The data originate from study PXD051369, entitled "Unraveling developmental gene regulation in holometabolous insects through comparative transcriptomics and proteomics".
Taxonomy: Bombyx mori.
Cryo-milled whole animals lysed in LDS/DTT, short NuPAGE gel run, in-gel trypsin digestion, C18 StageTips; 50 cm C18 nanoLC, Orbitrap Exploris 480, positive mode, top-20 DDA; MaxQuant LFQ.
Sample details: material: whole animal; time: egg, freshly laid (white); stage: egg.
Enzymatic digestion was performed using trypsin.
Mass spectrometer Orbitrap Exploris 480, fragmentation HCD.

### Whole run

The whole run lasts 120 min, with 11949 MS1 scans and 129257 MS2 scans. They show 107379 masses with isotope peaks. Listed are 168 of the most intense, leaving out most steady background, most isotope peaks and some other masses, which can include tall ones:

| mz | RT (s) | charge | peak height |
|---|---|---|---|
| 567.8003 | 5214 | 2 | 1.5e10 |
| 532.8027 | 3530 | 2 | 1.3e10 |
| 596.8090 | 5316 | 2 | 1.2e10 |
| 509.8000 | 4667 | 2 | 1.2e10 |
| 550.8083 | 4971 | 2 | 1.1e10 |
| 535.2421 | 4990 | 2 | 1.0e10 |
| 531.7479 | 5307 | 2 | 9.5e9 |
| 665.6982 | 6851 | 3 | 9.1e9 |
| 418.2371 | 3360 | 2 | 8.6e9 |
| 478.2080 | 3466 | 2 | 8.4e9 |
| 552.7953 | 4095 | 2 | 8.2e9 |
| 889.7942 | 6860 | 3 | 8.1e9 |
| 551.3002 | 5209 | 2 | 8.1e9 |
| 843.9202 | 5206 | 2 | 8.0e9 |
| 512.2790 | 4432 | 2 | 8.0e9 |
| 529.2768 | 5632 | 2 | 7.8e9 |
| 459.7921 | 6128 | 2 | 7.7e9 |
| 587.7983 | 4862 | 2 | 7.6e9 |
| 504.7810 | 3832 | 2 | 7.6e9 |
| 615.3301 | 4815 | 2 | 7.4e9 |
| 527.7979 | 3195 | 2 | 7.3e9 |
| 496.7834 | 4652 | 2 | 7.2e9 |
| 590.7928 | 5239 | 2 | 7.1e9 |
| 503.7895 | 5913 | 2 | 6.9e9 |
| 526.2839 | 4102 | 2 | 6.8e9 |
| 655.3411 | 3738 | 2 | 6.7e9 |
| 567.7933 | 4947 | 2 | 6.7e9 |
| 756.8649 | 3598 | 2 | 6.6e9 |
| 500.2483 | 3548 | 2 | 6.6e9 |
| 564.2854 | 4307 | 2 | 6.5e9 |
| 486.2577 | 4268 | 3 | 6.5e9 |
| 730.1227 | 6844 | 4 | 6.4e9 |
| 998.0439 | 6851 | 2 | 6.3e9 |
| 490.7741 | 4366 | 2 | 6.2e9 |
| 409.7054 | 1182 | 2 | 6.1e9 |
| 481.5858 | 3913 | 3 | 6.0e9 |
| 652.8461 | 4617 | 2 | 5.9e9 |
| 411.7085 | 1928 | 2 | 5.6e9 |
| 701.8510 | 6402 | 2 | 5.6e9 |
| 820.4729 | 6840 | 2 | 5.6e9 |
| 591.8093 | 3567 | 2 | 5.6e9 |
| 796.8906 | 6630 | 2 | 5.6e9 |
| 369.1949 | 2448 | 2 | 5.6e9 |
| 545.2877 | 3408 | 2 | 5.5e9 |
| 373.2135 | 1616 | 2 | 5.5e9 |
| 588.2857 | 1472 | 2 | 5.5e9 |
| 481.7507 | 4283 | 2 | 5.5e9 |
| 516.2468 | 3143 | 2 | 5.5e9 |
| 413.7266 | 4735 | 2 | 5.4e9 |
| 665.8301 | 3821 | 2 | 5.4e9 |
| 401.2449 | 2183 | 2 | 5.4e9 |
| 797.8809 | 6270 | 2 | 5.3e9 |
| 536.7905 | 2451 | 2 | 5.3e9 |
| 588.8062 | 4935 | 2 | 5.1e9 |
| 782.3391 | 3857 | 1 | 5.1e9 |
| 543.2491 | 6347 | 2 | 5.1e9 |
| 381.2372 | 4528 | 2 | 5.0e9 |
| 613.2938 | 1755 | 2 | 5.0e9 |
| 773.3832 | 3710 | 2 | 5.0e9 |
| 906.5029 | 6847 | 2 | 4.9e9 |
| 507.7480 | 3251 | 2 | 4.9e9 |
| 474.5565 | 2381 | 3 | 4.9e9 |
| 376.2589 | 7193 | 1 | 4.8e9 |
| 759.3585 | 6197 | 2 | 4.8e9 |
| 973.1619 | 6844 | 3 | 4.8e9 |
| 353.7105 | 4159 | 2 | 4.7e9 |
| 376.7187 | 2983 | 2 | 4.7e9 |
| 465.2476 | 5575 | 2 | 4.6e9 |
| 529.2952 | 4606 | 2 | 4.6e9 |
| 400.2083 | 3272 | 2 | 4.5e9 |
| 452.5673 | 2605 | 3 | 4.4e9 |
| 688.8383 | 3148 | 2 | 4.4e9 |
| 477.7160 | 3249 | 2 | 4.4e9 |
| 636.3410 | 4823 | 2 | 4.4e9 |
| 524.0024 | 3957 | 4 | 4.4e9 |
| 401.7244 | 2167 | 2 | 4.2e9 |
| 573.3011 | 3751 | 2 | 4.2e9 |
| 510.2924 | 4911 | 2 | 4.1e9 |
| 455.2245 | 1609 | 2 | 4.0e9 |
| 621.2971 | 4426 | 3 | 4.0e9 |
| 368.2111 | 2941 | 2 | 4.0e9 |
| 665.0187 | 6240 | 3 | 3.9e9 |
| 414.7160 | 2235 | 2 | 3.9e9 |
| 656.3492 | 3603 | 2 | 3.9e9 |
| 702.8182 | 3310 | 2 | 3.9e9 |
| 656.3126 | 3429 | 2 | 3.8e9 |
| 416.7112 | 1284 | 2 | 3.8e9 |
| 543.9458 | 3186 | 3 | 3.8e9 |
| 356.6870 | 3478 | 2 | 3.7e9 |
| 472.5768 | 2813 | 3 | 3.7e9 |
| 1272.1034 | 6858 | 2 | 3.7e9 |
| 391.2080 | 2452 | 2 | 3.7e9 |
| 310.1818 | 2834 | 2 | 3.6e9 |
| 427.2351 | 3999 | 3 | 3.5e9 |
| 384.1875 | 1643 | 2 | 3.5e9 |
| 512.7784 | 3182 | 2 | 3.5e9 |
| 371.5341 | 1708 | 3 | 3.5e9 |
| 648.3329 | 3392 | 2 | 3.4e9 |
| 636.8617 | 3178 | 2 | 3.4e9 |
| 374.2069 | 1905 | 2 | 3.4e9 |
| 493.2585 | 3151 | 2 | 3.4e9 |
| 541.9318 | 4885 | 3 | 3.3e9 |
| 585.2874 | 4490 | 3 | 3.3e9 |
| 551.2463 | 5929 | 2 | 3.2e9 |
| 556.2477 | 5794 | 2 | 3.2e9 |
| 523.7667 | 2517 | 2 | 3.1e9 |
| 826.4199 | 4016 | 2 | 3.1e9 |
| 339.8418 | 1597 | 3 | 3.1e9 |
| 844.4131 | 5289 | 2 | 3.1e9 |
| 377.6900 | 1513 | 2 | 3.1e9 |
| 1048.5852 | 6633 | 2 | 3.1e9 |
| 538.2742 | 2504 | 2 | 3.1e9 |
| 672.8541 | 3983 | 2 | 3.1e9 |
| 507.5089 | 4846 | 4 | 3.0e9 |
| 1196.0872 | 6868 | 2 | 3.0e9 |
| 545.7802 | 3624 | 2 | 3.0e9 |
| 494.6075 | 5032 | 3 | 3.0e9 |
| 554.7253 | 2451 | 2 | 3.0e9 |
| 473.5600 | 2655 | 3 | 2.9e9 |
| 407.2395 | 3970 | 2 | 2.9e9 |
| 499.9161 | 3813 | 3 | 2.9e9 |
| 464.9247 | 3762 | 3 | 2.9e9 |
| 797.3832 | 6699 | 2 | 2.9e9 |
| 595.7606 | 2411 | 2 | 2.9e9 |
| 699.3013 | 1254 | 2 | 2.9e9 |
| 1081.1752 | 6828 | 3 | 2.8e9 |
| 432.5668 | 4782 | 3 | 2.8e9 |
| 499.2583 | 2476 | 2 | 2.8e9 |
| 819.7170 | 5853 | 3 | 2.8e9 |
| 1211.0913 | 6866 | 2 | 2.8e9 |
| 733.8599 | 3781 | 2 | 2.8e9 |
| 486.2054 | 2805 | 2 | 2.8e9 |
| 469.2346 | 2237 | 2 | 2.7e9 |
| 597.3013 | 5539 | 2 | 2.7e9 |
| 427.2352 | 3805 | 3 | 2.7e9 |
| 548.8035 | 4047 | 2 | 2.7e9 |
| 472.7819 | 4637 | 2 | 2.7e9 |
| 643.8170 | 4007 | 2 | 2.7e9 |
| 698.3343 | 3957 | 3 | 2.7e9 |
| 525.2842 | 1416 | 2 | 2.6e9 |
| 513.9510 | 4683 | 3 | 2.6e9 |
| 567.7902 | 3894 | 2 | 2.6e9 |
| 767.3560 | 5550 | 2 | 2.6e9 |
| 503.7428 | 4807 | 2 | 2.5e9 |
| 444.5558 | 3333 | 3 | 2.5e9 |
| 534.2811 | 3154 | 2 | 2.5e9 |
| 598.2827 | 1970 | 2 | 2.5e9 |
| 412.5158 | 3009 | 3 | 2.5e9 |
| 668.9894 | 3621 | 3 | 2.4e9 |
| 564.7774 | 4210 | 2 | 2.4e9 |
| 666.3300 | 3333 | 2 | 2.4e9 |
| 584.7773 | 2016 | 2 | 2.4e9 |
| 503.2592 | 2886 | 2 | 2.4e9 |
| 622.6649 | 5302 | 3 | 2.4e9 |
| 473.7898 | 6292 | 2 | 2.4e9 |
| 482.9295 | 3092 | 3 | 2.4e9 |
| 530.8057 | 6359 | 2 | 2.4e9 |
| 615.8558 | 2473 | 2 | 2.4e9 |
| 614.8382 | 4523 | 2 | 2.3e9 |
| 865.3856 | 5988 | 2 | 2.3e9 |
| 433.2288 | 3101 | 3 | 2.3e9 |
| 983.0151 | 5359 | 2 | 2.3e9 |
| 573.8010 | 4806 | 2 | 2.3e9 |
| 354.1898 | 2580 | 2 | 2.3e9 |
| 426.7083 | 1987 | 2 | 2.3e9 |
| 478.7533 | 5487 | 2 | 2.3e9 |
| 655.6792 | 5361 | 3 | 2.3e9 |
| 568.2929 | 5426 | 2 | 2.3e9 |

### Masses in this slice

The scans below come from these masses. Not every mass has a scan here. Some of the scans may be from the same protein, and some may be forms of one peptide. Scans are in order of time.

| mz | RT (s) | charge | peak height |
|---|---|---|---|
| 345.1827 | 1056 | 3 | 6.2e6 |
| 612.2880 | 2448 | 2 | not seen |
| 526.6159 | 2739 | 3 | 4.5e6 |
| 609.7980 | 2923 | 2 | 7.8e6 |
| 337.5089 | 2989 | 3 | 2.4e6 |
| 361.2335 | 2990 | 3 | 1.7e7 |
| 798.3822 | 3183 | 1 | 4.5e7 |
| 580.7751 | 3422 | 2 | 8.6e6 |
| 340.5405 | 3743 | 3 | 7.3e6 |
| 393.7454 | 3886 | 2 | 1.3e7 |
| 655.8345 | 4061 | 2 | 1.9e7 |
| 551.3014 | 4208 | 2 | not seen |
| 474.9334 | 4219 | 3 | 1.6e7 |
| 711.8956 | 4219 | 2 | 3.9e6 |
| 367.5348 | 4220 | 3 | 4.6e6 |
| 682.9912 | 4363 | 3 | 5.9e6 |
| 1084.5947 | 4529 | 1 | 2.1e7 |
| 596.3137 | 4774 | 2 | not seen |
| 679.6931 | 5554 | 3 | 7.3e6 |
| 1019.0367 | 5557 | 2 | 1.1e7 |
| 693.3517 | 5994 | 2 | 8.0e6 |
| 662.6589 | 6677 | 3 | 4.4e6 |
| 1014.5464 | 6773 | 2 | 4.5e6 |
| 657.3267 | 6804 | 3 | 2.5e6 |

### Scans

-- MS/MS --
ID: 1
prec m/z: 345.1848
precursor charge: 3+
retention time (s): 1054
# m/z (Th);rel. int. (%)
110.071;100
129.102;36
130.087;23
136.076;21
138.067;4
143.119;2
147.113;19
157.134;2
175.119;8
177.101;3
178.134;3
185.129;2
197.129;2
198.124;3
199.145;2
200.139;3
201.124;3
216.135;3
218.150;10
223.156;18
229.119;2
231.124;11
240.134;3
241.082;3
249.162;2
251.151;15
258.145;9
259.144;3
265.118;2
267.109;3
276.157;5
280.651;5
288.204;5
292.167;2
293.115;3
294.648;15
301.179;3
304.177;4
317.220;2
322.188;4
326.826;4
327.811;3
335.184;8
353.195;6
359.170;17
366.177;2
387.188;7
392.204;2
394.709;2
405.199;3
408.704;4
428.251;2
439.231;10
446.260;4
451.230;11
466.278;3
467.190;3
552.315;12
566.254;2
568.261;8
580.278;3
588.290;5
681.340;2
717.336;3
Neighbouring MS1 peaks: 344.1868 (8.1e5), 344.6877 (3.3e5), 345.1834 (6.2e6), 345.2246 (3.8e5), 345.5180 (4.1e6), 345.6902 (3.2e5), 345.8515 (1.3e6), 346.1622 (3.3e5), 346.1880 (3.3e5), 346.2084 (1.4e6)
Peak labels:
ion	m/z
immonium H	110.071
y1-H2O	129.102
y1-NH3	130.087
y1	147.113
int. LA-CO	157.134
int. LA	185.129
y2-H2O	200.139
y2-NH3	201.124
y2	218.150
a2	223.156
int. EV	229.119
b2	251.151
int. EH	267.109
y5 2+	292.167
b5 2+	294.648
b3-H2O	304.177
y3	317.220
b3	322.188
b6 2+	359.170
int. HEV	366.177
y7 2+	392.204
b7 2+	408.704
y4-H2O	428.251
y4	446.260
b4	451.230
int. AEHE	467.190
b5	588.290
b6	717.336
Possible sequences:
- HLAEHEVAK (firm, 99%)
Another precursor seems to contribute: SKHLYEEK, charge 3, m/z 345.18; its peaks: b2 216.135, y2 276.157, b3 353.195, y3 405.199, b4 466.278, y4 568.261

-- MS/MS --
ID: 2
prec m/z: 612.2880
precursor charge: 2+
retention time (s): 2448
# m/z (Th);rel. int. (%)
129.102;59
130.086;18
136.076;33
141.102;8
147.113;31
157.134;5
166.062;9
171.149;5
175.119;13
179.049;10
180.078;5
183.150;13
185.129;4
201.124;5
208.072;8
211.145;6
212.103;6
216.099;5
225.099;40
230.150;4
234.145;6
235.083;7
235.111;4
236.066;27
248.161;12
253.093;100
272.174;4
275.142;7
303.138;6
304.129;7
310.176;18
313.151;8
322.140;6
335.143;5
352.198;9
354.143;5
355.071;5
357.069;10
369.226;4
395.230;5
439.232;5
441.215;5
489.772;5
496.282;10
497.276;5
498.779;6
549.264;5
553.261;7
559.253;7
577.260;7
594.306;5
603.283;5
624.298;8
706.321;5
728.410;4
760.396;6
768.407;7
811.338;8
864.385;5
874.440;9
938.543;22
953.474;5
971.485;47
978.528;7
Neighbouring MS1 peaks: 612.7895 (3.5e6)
Peak labels:
ion	m/z
y1-H2O	129.102
y1-NH3	130.086
immonium Y	136.076
y1	147.113
int. PN	212.103
int. NT	216.099
a2	225.099
y2-H2O	230.150
b2-H2O	235.083
y2	248.161
b2	253.093
int. PNT	313.151
y3	395.230
y4	496.282
int. PNTYT	577.260
precursor-H2O 2+	603.283
y6	760.396
b7-H2O	811.338
y7	874.440
y8-H2O	953.474
y8	971.485
Possible sequences:
- DHPNTYTFTK (firm, 99%)

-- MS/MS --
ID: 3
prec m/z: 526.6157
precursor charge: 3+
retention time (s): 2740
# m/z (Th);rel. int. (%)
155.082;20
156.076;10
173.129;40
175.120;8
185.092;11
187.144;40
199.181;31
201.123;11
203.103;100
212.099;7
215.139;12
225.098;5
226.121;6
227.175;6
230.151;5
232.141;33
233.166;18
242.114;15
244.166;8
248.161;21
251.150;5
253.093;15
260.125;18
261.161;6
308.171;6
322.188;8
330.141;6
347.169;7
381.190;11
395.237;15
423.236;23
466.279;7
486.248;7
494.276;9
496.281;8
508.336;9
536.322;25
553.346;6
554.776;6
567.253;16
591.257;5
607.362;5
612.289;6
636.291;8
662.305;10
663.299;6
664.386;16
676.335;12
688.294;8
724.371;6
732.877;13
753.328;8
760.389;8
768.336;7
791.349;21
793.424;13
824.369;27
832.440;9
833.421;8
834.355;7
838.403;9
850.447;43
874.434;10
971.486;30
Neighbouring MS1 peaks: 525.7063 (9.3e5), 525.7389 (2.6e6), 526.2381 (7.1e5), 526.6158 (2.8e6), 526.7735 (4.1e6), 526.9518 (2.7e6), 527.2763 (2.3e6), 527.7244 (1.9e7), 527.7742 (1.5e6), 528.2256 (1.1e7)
Compared with scan 2, the neutral mass is about 354.26 Da heavier. Shared peaks include scan 2's y2, y4, y6, y7 and y8. Shifted by that mass: that scan's b2 to 607.362 (b5 here).
Peak labels:
ion	m/z
a2	199.181
b2	227.175
y2-H2O	230.151
y2	248.161
y8 2+	486.248
y4	496.281
y9 2+	554.776
b5	607.362
y10 2+	612.289
y11 2+	676.335
y12-NH3 2+	724.371
y12 2+	732.877
y6	760.389
y7	874.434
y8	971.486
Possible sequences:
- ILKDHPNTYTFTK (firm, 99%)

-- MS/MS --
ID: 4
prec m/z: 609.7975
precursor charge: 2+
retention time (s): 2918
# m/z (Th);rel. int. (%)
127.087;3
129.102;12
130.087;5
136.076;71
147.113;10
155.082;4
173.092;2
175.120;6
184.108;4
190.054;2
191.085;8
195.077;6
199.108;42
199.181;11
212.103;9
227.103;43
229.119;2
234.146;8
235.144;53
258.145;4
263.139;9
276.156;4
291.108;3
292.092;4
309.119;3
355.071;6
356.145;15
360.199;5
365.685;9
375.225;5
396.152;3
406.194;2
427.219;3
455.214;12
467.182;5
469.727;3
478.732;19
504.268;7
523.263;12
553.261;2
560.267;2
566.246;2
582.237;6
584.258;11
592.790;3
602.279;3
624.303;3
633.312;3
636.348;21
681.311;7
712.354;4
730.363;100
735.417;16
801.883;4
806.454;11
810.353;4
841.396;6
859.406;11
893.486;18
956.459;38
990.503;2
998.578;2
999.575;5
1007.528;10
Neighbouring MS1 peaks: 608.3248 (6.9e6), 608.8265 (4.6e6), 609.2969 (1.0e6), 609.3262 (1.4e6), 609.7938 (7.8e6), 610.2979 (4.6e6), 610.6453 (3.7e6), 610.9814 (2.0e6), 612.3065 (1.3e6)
Peak labels:
ion	m/z
y1-H2O	129.102
y1-NH3	130.087
immonium Y	136.076
y1	147.113
int. PE-CO	199.108
int. PE	227.103
int. EV	229.119
a2	235.144
y2-H2O	258.145
b2	263.139
y2	276.156
int. EPE	356.145
y6 2+	365.685
y3	375.225
int. PEEV	455.214
y8-H2O 2+	469.727
y8 2+	478.732
y4	504.268
y9 2+	560.267
int. PEEVE	584.258
y5	633.312
int. PEPEEV	681.311
y6-H2O	712.354
y6	730.363
y7-H2O	841.396
y7	859.406
y8	956.459
Possible sequences:
- VYPEPEEVEK (firm, 99%)
Another precursor seems to contribute: NPNSAVLYANR, charge 2, m/z 609.82; its peaks: y1 175.120, b2 212.103, y3 360.199, y4 523.263, y5 636.348, y6 735.417, y7 806.454, y8 893.486, y9 1007.528

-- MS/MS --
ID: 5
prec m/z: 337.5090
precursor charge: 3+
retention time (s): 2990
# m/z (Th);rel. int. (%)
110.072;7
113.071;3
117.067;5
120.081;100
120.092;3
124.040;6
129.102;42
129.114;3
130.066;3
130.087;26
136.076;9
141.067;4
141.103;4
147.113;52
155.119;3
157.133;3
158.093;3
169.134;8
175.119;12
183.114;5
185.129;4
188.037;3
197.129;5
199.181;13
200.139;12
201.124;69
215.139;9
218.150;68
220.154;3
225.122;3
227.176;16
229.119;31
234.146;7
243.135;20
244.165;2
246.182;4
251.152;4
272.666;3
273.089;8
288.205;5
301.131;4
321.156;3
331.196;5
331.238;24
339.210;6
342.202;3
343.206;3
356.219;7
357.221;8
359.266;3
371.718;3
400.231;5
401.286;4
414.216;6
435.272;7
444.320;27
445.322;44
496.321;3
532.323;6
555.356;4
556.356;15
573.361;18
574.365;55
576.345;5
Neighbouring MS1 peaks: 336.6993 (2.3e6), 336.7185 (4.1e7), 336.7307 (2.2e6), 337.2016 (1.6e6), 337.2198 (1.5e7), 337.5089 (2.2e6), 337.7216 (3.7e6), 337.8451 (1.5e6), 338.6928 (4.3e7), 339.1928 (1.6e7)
Peak labels: none
Possible sequences: no reliable match

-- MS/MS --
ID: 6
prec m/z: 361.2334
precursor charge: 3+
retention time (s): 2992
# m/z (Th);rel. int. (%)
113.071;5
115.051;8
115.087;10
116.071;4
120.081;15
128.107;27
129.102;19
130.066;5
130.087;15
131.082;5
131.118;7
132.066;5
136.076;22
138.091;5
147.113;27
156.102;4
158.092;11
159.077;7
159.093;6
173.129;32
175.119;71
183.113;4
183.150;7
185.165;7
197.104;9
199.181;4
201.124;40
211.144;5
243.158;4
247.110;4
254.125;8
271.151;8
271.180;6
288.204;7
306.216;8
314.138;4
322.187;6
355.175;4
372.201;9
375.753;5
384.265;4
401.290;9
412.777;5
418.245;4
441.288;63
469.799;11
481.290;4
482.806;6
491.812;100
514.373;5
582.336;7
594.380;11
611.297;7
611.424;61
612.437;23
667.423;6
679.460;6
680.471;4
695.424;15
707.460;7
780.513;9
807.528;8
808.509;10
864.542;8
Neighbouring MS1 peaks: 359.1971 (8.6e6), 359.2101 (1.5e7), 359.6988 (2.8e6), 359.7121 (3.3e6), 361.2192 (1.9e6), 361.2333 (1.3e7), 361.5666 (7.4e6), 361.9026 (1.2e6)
Peak labels:
ion	m/z
int. GG	115.051
int. TG-CO	131.082
y1-NH3	158.092
int. TG	159.077
a2	173.129
y1	175.119
b2-H2O	183.113
int. PI-CO	183.150
b2	201.124
int. PI	211.144
int. GGR	271.151
y2-NH3	271.180
y2	288.204
y5 2+	306.216
int. TGGR	372.201
y6-NH3 2+	375.753
y6 2+	384.265
y3	401.290
y7 2+	412.777
y8 2+	441.288
y9-H2O 2+	482.806
y9 2+	491.812
y4	514.373
y5	611.424
y7-NH3	807.528
y8-NH3	864.542
Possible sequences:
- VTGGRPILIR (firm, 99%)

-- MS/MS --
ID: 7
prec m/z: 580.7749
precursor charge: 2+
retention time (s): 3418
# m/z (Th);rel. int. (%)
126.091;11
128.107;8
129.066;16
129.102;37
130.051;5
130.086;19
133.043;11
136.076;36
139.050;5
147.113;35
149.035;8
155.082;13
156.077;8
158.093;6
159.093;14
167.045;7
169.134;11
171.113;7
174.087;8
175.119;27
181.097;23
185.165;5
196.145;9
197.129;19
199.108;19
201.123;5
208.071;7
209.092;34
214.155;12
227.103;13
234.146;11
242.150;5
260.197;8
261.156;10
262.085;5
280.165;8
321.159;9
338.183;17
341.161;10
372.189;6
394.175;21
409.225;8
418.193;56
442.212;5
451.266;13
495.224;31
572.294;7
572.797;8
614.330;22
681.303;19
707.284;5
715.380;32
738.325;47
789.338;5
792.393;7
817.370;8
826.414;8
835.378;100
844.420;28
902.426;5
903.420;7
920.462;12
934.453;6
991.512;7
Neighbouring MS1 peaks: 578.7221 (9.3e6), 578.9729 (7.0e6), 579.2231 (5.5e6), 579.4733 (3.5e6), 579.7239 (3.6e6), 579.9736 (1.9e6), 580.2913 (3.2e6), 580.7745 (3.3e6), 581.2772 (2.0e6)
Peak labels:
ion	m/z
y1-H2O	129.102
y1-NH3	130.086
immonium C(cam)	133.043
y1	147.113
int. PG	155.082
immonium W	159.093
int. PV-CO	169.134
int. PV	197.129
a2	199.108
b2-H2O	209.092
b2	227.103
y2	234.146
int. TC(cam)	262.085
int. PGW	341.161
y3	394.175
y7 2+	418.193
int. PGWT	442.212
y4	495.224
y5	681.303
y6	738.325
y7-H2O	817.370
y7	835.378
y8	934.453
Possible sequences:
- EPVPGWTC(cam)SK (firm, 99%)

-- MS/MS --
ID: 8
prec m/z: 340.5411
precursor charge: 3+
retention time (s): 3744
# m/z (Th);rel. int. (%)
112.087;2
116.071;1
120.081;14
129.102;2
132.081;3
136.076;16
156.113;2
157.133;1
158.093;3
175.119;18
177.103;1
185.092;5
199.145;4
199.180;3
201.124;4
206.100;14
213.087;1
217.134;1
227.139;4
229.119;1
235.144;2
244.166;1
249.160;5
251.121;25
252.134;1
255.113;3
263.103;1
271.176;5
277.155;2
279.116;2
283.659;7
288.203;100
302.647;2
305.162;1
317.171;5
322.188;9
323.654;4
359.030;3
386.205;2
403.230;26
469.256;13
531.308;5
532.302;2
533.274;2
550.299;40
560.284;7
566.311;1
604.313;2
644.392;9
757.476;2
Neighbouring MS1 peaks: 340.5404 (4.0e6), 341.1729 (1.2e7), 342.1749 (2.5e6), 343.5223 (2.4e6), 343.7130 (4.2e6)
Peak labels:
ion	m/z
immonium R-NH3	112.087
y1-H2O	129.102
immonium Y	136.076
y2-NH3	227.139
a2	235.144
y2	244.166
y4	531.308
y5	644.392
y6	757.476
Possible sequences:
- VYLLMRPK (good, 90%)

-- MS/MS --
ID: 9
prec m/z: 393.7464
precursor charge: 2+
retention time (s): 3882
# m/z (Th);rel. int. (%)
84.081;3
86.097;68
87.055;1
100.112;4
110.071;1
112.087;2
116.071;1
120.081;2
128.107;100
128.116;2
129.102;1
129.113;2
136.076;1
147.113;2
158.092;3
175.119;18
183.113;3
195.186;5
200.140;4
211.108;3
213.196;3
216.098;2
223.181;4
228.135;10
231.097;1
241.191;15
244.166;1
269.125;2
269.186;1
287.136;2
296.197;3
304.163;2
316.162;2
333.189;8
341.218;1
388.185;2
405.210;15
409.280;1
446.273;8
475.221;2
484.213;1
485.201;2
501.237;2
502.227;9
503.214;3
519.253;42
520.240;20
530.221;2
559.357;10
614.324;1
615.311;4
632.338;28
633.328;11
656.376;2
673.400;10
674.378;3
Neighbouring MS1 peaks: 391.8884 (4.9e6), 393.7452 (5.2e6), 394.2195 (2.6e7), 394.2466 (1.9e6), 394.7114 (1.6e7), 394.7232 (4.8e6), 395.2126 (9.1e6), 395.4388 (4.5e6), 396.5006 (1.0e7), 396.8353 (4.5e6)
Peak labels:
ion	m/z
immonium L/I	86.097
immonium N	87.055
immonium R-NH3	112.087
immonium R	129.113
y1-NH3	158.092
y1	175.119
a2	200.140
b2-NH3	211.108
b2	228.135
y3-NH3	316.162
y3	333.189
b3	341.218
y4	446.273
y5	559.357
y6-NH3	656.376
y6	673.400
Possible sequences:
- INLLGTR (good, 90%)

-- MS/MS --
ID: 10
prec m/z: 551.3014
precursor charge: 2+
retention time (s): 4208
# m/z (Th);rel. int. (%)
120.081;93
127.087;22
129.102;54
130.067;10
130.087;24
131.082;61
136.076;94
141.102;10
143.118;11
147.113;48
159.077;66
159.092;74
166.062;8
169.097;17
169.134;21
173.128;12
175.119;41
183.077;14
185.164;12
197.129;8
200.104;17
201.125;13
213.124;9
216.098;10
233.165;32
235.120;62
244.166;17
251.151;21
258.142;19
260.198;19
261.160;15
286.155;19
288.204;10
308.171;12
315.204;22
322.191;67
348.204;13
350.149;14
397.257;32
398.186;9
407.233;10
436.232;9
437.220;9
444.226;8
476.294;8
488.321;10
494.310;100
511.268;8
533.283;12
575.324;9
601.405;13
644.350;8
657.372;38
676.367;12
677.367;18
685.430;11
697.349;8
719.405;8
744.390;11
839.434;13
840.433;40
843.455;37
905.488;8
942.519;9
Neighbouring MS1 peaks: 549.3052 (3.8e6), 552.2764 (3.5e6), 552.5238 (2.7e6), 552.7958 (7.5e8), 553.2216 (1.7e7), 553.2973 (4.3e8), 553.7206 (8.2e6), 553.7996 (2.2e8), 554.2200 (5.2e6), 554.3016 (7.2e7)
Peak labels:
ion	m/z
y1-H2O	129.102
y1-NH3	130.087
a2	131.082
immonium Y	136.076
y1	147.113
b2	159.077
immonium W	159.092
int. PH	235.120
int. HL	251.151
b3	258.142
y2	260.198
int. VW	286.155
int. PHL	348.204
int. WY	350.149
y3	397.257
int. YPH	398.186
b4	444.226
y4	494.310
int. YPHL	511.268
y5	657.372
y6	843.455
y7	942.519
Possible sequences:
- SAVWYPHLK with an M+1 precursor (firm, 99%)

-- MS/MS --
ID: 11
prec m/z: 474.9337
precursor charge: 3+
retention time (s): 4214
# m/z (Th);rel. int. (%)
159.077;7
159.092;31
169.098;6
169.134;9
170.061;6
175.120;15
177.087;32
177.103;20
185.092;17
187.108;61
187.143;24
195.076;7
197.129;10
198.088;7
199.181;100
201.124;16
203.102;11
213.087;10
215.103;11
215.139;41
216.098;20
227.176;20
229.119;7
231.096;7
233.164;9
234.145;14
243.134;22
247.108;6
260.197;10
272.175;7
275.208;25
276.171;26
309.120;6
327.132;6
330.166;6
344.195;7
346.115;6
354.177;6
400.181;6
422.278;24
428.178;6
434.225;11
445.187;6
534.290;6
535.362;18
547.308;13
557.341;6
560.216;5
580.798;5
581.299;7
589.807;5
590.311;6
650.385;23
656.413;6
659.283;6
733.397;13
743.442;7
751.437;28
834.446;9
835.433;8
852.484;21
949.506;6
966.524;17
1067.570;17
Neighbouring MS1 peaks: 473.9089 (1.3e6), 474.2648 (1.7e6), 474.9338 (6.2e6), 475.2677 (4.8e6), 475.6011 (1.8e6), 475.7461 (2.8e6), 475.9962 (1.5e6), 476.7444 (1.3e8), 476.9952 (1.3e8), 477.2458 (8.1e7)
Peak labels:
ion	m/z
a2	199.181
b2	227.176
y2	275.208
int. TDI	330.166
y3	422.278
y9 2+	534.290
y4	535.362
y10-H2O 2+	589.807
y10-H2O 2+ isotope	590.311
y5	650.385
y6	751.437
y7	852.484
y8-NH3	949.506
y8	966.524
y9	1067.570
Possible sequences:
- LLETNTTDIFKK (firm, 99%)

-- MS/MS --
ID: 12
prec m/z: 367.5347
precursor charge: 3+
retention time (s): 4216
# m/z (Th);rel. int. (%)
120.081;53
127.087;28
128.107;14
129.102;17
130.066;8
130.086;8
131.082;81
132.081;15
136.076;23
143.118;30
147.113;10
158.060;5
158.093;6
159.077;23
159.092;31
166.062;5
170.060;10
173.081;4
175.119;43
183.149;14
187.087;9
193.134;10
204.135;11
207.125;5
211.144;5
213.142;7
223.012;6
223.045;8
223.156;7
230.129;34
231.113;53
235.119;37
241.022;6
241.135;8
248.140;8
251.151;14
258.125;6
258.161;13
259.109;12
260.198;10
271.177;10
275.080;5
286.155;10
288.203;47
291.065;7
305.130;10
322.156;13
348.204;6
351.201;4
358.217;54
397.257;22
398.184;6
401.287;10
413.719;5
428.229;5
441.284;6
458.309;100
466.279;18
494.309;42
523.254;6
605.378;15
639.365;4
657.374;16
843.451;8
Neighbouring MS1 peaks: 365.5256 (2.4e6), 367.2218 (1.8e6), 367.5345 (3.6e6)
Peak labels:
ion	m/z
y1-H2O	129.102
y1-NH3	130.086
a2	131.082
immonium Y	136.076
y1	147.113
b2	159.077
immonium W	159.092
y2	260.198
int. PHL	348.204
y3	397.257
int. YPH	398.184
y6-NH3 2+	413.719
y4	494.309
y5	657.374
y6	843.451
Possible sequences:
- SAVWYPHLK (firm, 99%)

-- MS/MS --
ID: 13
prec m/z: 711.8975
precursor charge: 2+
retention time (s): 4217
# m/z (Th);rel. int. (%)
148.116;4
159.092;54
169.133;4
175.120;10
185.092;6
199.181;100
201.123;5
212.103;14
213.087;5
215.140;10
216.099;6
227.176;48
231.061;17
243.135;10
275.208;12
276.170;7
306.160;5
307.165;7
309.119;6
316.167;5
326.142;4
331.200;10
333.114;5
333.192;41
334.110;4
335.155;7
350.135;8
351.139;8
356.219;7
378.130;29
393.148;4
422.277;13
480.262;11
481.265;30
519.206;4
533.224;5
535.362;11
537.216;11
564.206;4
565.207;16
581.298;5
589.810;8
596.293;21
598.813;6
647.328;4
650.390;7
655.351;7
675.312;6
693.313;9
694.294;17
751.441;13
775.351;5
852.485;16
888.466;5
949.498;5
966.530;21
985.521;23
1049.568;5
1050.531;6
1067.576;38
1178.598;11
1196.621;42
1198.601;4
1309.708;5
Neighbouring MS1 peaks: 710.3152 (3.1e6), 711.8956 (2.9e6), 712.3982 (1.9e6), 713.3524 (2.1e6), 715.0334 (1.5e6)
Same neutral mass as scan 11, in a different charge state and at about the same time. Recurring here: scan 11's y2, y3, y4, y5, y6, y7, y8 and y9.
Peak labels:
ion	m/z
a2	199.181
int. LE-CO	215.140
int. TN	216.099
b2	227.176
int. LE	243.135
y2	275.208
int. FK	276.170
b3	356.219
y3	422.277
y4	535.362
y10-H2O 2+	589.810
y10 2+	598.813
y5	650.390
y11 2+	655.351
y6	751.441
y7	852.485
y8-NH3	949.498
y8	966.530
y9-H2O	1049.568
y9	1067.576
y10	1196.621
y11	1309.708
Possible sequences:
- LLETNTTDIFKK (firm, 99%)

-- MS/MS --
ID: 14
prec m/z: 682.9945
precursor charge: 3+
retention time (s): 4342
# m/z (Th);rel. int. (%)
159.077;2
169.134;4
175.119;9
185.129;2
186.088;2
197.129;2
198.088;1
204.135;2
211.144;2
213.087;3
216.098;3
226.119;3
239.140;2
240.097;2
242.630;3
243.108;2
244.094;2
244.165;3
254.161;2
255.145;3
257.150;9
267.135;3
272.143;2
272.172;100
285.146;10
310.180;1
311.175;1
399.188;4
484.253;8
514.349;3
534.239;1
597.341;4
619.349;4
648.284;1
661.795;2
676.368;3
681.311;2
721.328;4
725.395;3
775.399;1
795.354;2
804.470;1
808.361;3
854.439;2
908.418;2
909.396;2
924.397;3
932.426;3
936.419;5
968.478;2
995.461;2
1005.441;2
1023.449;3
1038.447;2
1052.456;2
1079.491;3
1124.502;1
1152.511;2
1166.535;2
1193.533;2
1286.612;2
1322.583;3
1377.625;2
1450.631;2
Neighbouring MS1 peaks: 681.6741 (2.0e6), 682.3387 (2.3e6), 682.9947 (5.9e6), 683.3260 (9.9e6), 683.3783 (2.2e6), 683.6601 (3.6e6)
Peak labels: none
Possible sequences: unknown

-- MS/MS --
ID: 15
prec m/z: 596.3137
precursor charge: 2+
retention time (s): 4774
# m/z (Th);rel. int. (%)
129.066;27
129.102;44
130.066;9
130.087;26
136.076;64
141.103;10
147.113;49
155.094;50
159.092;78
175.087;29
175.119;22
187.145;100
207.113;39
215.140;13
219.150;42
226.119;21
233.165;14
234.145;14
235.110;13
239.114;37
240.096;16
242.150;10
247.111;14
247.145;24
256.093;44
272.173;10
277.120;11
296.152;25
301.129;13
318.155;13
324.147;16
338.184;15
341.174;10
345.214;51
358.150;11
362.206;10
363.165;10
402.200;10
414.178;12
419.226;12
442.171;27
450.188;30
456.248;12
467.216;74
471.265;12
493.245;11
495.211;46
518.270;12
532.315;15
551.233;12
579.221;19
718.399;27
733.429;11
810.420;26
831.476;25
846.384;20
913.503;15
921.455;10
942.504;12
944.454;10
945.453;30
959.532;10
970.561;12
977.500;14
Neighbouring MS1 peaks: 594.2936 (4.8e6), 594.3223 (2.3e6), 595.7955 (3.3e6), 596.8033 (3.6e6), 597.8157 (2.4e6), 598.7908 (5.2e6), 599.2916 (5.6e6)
Peak labels:
ion	m/z
a2	129.102
y1-NH3	130.087
y1	147.113
y2	234.145
y4	362.206
y5	493.245
y10 2+	518.270
y8	810.420
y9-NH3	921.455
Possible sequences:
- VGPQGFLMGASK (good, 90%)

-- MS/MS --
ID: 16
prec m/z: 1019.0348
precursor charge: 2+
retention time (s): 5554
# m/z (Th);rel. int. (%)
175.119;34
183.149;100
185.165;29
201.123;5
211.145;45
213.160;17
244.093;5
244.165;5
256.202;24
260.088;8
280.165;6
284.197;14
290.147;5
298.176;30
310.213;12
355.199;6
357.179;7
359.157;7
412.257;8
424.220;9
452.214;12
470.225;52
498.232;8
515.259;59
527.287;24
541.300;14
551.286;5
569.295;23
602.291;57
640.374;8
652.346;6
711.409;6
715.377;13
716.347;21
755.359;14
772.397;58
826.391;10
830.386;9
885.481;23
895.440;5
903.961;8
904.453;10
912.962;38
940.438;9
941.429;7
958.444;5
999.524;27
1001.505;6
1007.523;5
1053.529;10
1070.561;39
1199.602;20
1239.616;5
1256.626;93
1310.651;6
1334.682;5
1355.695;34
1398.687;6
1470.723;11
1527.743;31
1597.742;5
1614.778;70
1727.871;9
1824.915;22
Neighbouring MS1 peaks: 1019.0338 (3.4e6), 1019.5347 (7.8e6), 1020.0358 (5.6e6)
Peak labels:
ion	m/z
y1	175.119
int. PI-CO	183.149
a2	185.165
int. IS	201.123
int. PI	211.145
b2	213.160
int. QD	244.093
int. SGD	260.088
int. PIS-H2O	280.165
int. LGL	284.197
y2	290.147
int. PIS	298.176
b3	310.213
int. PISG	355.199
int. VGEA	357.179
int. SGDV	359.157
int. PISGD	470.225
y4-NH3	498.232
y4	515.259
int. PISGDV	569.295
y5	602.291
y6	715.377
y7	772.397
y8	885.481
y18-H2O 2+	903.961
y18-NH3 2+	904.453
y18 2+	912.962
y9	999.524
y10-NH3	1053.529
y10	1070.561
y11	1199.602
y12	1256.626
y13	1355.695
y14	1470.723
y15	1527.743
y16-NH3	1597.742
y16	1614.778
y17	1727.871
y18	1824.915
Possible sequences:
- LVPISGDVGEANLGLSPQDR (firm, 99%)

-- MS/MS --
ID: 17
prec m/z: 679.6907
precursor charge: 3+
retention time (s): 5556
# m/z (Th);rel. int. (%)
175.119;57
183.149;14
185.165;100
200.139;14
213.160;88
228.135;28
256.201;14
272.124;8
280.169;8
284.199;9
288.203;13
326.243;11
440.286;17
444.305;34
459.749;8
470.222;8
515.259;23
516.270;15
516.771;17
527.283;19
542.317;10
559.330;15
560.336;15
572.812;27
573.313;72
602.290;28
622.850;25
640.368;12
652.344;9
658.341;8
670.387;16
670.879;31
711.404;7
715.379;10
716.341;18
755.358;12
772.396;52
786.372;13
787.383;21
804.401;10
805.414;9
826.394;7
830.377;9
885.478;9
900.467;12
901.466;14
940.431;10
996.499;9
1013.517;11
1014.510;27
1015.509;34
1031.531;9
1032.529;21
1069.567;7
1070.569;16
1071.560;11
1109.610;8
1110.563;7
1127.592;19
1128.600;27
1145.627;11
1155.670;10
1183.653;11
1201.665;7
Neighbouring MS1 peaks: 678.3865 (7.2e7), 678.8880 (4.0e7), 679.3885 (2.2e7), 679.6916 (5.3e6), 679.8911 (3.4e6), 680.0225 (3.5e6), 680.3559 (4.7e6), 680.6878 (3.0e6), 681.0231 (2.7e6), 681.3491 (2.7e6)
Same neutral mass as scan 16, in a different charge state and at about the same time. The peaks in common include that scan's b2, y1, y4, y5, y6, y7, y8 and y10.
Peak labels:
ion	m/z
y1	175.119
a2	185.165
b2	213.160
int. GDV	272.124
int. LGL	284.199
int. PISGD	470.222
y4	515.259
y5	602.290
y6	715.379
y7	772.396
y8	885.478
y10	1070.569
Possible sequences:
- LVPISGDVGEANLGLSPQDR (good, 90%)

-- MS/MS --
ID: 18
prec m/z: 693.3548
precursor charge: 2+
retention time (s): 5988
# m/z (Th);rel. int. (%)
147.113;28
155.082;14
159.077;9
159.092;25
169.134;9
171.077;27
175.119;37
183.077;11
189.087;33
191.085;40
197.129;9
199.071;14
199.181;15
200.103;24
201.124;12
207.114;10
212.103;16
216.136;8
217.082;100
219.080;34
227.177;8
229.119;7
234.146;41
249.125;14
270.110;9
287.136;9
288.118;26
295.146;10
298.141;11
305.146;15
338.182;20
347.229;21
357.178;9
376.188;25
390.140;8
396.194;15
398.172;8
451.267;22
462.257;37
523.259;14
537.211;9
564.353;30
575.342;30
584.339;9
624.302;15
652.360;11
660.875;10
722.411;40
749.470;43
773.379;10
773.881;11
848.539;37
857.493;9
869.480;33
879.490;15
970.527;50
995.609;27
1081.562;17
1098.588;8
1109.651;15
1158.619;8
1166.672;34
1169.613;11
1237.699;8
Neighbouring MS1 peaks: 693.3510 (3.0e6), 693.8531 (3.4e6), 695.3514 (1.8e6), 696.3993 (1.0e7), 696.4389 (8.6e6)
Peak labels:
ion	m/z
y1	147.113
a2	189.087
b2-H2O	199.071
y2-H2O	216.136
b2	217.082
y2	234.146
b3-H2O	270.110
b3	288.118
y3	347.229
int. FID	376.188
int. TFF	396.194
b4-H2O	398.172
y4	462.257
int. FFID	523.259
y5	575.342
y6	722.411
y7	869.480
y8	970.527
y9-NH3	1081.562
y9	1098.588
y10	1169.613
Possible sequences:
- TDAQTFFIDISK (firm, 99%)

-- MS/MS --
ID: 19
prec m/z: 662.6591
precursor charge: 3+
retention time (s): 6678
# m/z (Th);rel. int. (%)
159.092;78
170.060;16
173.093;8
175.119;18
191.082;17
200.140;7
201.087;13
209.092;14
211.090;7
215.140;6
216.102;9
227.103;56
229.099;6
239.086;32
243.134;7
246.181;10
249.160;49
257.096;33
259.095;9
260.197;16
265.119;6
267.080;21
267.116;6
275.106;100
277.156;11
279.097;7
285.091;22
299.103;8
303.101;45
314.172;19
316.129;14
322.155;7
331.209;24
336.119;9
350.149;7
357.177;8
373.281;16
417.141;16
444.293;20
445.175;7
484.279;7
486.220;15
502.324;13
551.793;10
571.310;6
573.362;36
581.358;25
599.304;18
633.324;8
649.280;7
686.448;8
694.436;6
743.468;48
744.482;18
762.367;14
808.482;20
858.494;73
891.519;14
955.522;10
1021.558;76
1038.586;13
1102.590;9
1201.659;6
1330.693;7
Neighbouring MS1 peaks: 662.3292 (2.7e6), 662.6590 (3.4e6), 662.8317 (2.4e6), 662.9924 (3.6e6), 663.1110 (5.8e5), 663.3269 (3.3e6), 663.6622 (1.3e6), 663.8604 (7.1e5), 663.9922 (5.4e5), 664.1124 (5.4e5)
Peak labels:
ion	m/z
immonium W	159.092
y1	175.119
a2	249.160
b2	277.156
y3	331.209
y4	444.293
int. WEE	445.175
y9 2+	551.793
y5	581.358
y10 2+	633.324
y6	694.436
y12 2+	762.367
y7	808.482
y8-CH4SO	891.519
y8	955.522
y9-CH4SO	1038.586
y9	1102.590
y11-CH4SO	1330.693
Possible sequences:
- LYWEEYFM(ox)NLHLGVR (firm, 99%)

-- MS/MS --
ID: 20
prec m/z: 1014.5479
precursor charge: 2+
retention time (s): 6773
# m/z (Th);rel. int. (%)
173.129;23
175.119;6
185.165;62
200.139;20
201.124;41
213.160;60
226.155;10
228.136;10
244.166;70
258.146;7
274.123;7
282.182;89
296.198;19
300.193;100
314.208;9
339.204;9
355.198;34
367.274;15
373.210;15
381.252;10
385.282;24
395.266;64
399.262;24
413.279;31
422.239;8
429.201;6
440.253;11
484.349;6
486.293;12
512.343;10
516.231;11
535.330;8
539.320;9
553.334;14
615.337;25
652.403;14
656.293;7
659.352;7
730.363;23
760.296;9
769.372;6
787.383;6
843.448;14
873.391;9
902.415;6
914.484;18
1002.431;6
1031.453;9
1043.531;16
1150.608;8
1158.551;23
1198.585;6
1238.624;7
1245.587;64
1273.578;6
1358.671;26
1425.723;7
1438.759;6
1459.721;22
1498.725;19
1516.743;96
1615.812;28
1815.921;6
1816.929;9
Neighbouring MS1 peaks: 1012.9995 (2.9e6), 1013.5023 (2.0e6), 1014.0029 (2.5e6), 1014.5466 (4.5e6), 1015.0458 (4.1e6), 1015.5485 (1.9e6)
Peak labels:
ion	m/z
int. IS-CO	173.129
a2	185.165
int. IS	201.124
b2	213.160
y2-H2O	226.155
y2	244.166
int. VGT	258.146
b3-H2O	282.182
int. ISL-H2O	296.198
b3	300.193
int. ISL	314.208
y3-H2O	355.198
y3	373.210
a4	385.282
b4-H2O	395.266
b4	413.279
int. DEAL	429.201
a5	484.349
y4	486.293
b5	512.343
y5	615.337
b7-H2O	652.403
y6	730.363
y7	843.448
y8	914.484
y9	1043.531
y10	1158.551
y11	1245.587
y12	1358.671
y13	1459.721
y14-H2O	1498.725
y14	1516.743
y15	1615.812
y17	1815.921
y17 isotope	1816.929
Possible sequences:
- VISLVGTLSDEALDEIEPK (good, 90%)

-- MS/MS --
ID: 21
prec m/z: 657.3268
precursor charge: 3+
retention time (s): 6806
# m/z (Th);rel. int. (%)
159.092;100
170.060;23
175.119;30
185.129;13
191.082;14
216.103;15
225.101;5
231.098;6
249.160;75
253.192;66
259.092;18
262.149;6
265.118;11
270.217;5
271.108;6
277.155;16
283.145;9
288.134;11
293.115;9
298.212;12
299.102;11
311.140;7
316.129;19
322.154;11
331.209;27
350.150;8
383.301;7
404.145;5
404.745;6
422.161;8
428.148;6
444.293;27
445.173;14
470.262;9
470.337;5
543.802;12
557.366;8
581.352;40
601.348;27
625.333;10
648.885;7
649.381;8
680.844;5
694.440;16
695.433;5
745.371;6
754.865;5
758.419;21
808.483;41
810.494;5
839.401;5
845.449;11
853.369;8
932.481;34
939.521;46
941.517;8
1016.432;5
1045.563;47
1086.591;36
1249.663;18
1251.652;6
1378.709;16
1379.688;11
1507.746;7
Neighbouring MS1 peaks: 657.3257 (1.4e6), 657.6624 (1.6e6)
Against scan 19, the neutral mass is about 16.00 Da lighter. The peaks in common include scan 19's b2, y1, y3, y4, y5, y6 and y7. Shifted by that mass, divided by the ion's charge: that scan's y8 to 939.521, y9 to 1086.591, y9 2+ to 543.802, y10 2+ to 625.333.
Peak labels:
ion	m/z
immonium W	159.092
y1	175.119
int. EE-CO	231.098
a2	249.160
int. EE	259.092
int. EY-CO	265.118
b2	277.155
int. YF-CO	283.145
int. WE-CO	288.134
int. EY	293.115
int. YF	311.140
int. WE	316.129
int. YW-CO	322.154
y3	331.209
int. YW	350.150
y7 2+	404.745
y4	444.293
int. WEE	445.173
y8 2+	470.262
y9 2+	543.802
y5	581.352
y10 2+	625.333
y11-H2O 2+	680.844
y6	694.440
y12-H2O 2+	745.371
y7	808.483
y8	939.521
y9	1086.591
y10	1249.663
y11	1378.709
y12	1507.746
Possible sequences:
- LYWEEYFMNLHLGVR (firm, 99%)

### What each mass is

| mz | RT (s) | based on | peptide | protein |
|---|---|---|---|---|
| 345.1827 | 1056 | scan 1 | HLAEHEVAK | Fatty acyl-CoA reductase (A0A8R2AKD1) |
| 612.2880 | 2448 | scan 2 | DHPNTYTFTK | Fatty acyl-CoA reductase (A0A8R2AKD1) |
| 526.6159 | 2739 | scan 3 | ILKDHPNTYTFTK | Fatty acyl-CoA reductase (A0A8R2AKD1) |
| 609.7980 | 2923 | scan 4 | VYPEPEEVEK | Fatty acyl-CoA reductase (A0A8R2AKD1) |
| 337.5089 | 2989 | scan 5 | unknown | - |
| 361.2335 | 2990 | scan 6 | VTGGRPILIR | Fatty acyl-CoA reductase (A0A8R2AKD1) |
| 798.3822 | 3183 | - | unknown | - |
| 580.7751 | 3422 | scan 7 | EPVPGWTC(cam)SK | Fatty acyl-CoA reductase (A0A8R2AKD1) |
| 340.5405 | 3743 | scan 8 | VYLLMRPK | Fatty acyl-CoA reductase (A0A8R2AKD1) |
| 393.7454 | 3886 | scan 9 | INLLGTR | Fatty acyl-CoA reductase (A0A8R2AKD1) |
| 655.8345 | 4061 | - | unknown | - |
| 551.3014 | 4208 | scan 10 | SAVWYPHLK with an M+1 precursor | Fatty acyl-CoA reductase (A0A8R2AKD1) |
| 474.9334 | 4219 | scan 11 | LLETNTTDIFKK | Fatty acyl-CoA reductase (A0A8R2AKD1) |
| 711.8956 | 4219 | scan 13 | LLETNTTDIFKK | Fatty acyl-CoA reductase (A0A8R2AKD1) |
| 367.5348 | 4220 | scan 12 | SAVWYPHLK | Fatty acyl-CoA reductase (A0A8R2AKD1) |
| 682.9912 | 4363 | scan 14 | unknown | - |
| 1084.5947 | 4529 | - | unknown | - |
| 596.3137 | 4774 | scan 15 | VGPQGFLMGASK | Fatty acyl-CoA reductase (A0A8R2AKD1) |
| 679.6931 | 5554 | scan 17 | LVPISGDVGEANLGLSPQDR | Fatty acyl-CoA reductase (A0A8R2AKD1) |
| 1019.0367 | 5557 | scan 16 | LVPISGDVGEANLGLSPQDR | Fatty acyl-CoA reductase (A0A8R2AKD1) |
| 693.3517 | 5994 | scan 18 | TDAQTFFIDISK | Fatty acyl-CoA reductase (A0A8R2AKD1) |
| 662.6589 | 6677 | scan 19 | LYWEEYFM(ox)NLHLGVR | Fatty acyl-CoA reductase (A0A8R2AKD1) |
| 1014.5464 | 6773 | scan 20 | VISLVGTLSDEALDEIEPK | Fatty acyl-CoA reductase (A0A8R2AKD1) |
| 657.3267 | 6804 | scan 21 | LYWEEYFMNLHLGVR | Fatty acyl-CoA reductase (A0A8R2AKD1) |

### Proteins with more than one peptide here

- Scans 1, 2, 3, 4, 6, 7, 8, 9, 10, 11, 12, 13, 15, 16, 17, 18, 19, 20 and 21: 15 peptides of Fatty acyl-CoA reductase (A0A8R2AKD1). These scans cover residues 43-50, 71-102, 131-137, 171-221, 242-263, 336-344, 373-382 and 419-445 of its 510 residues.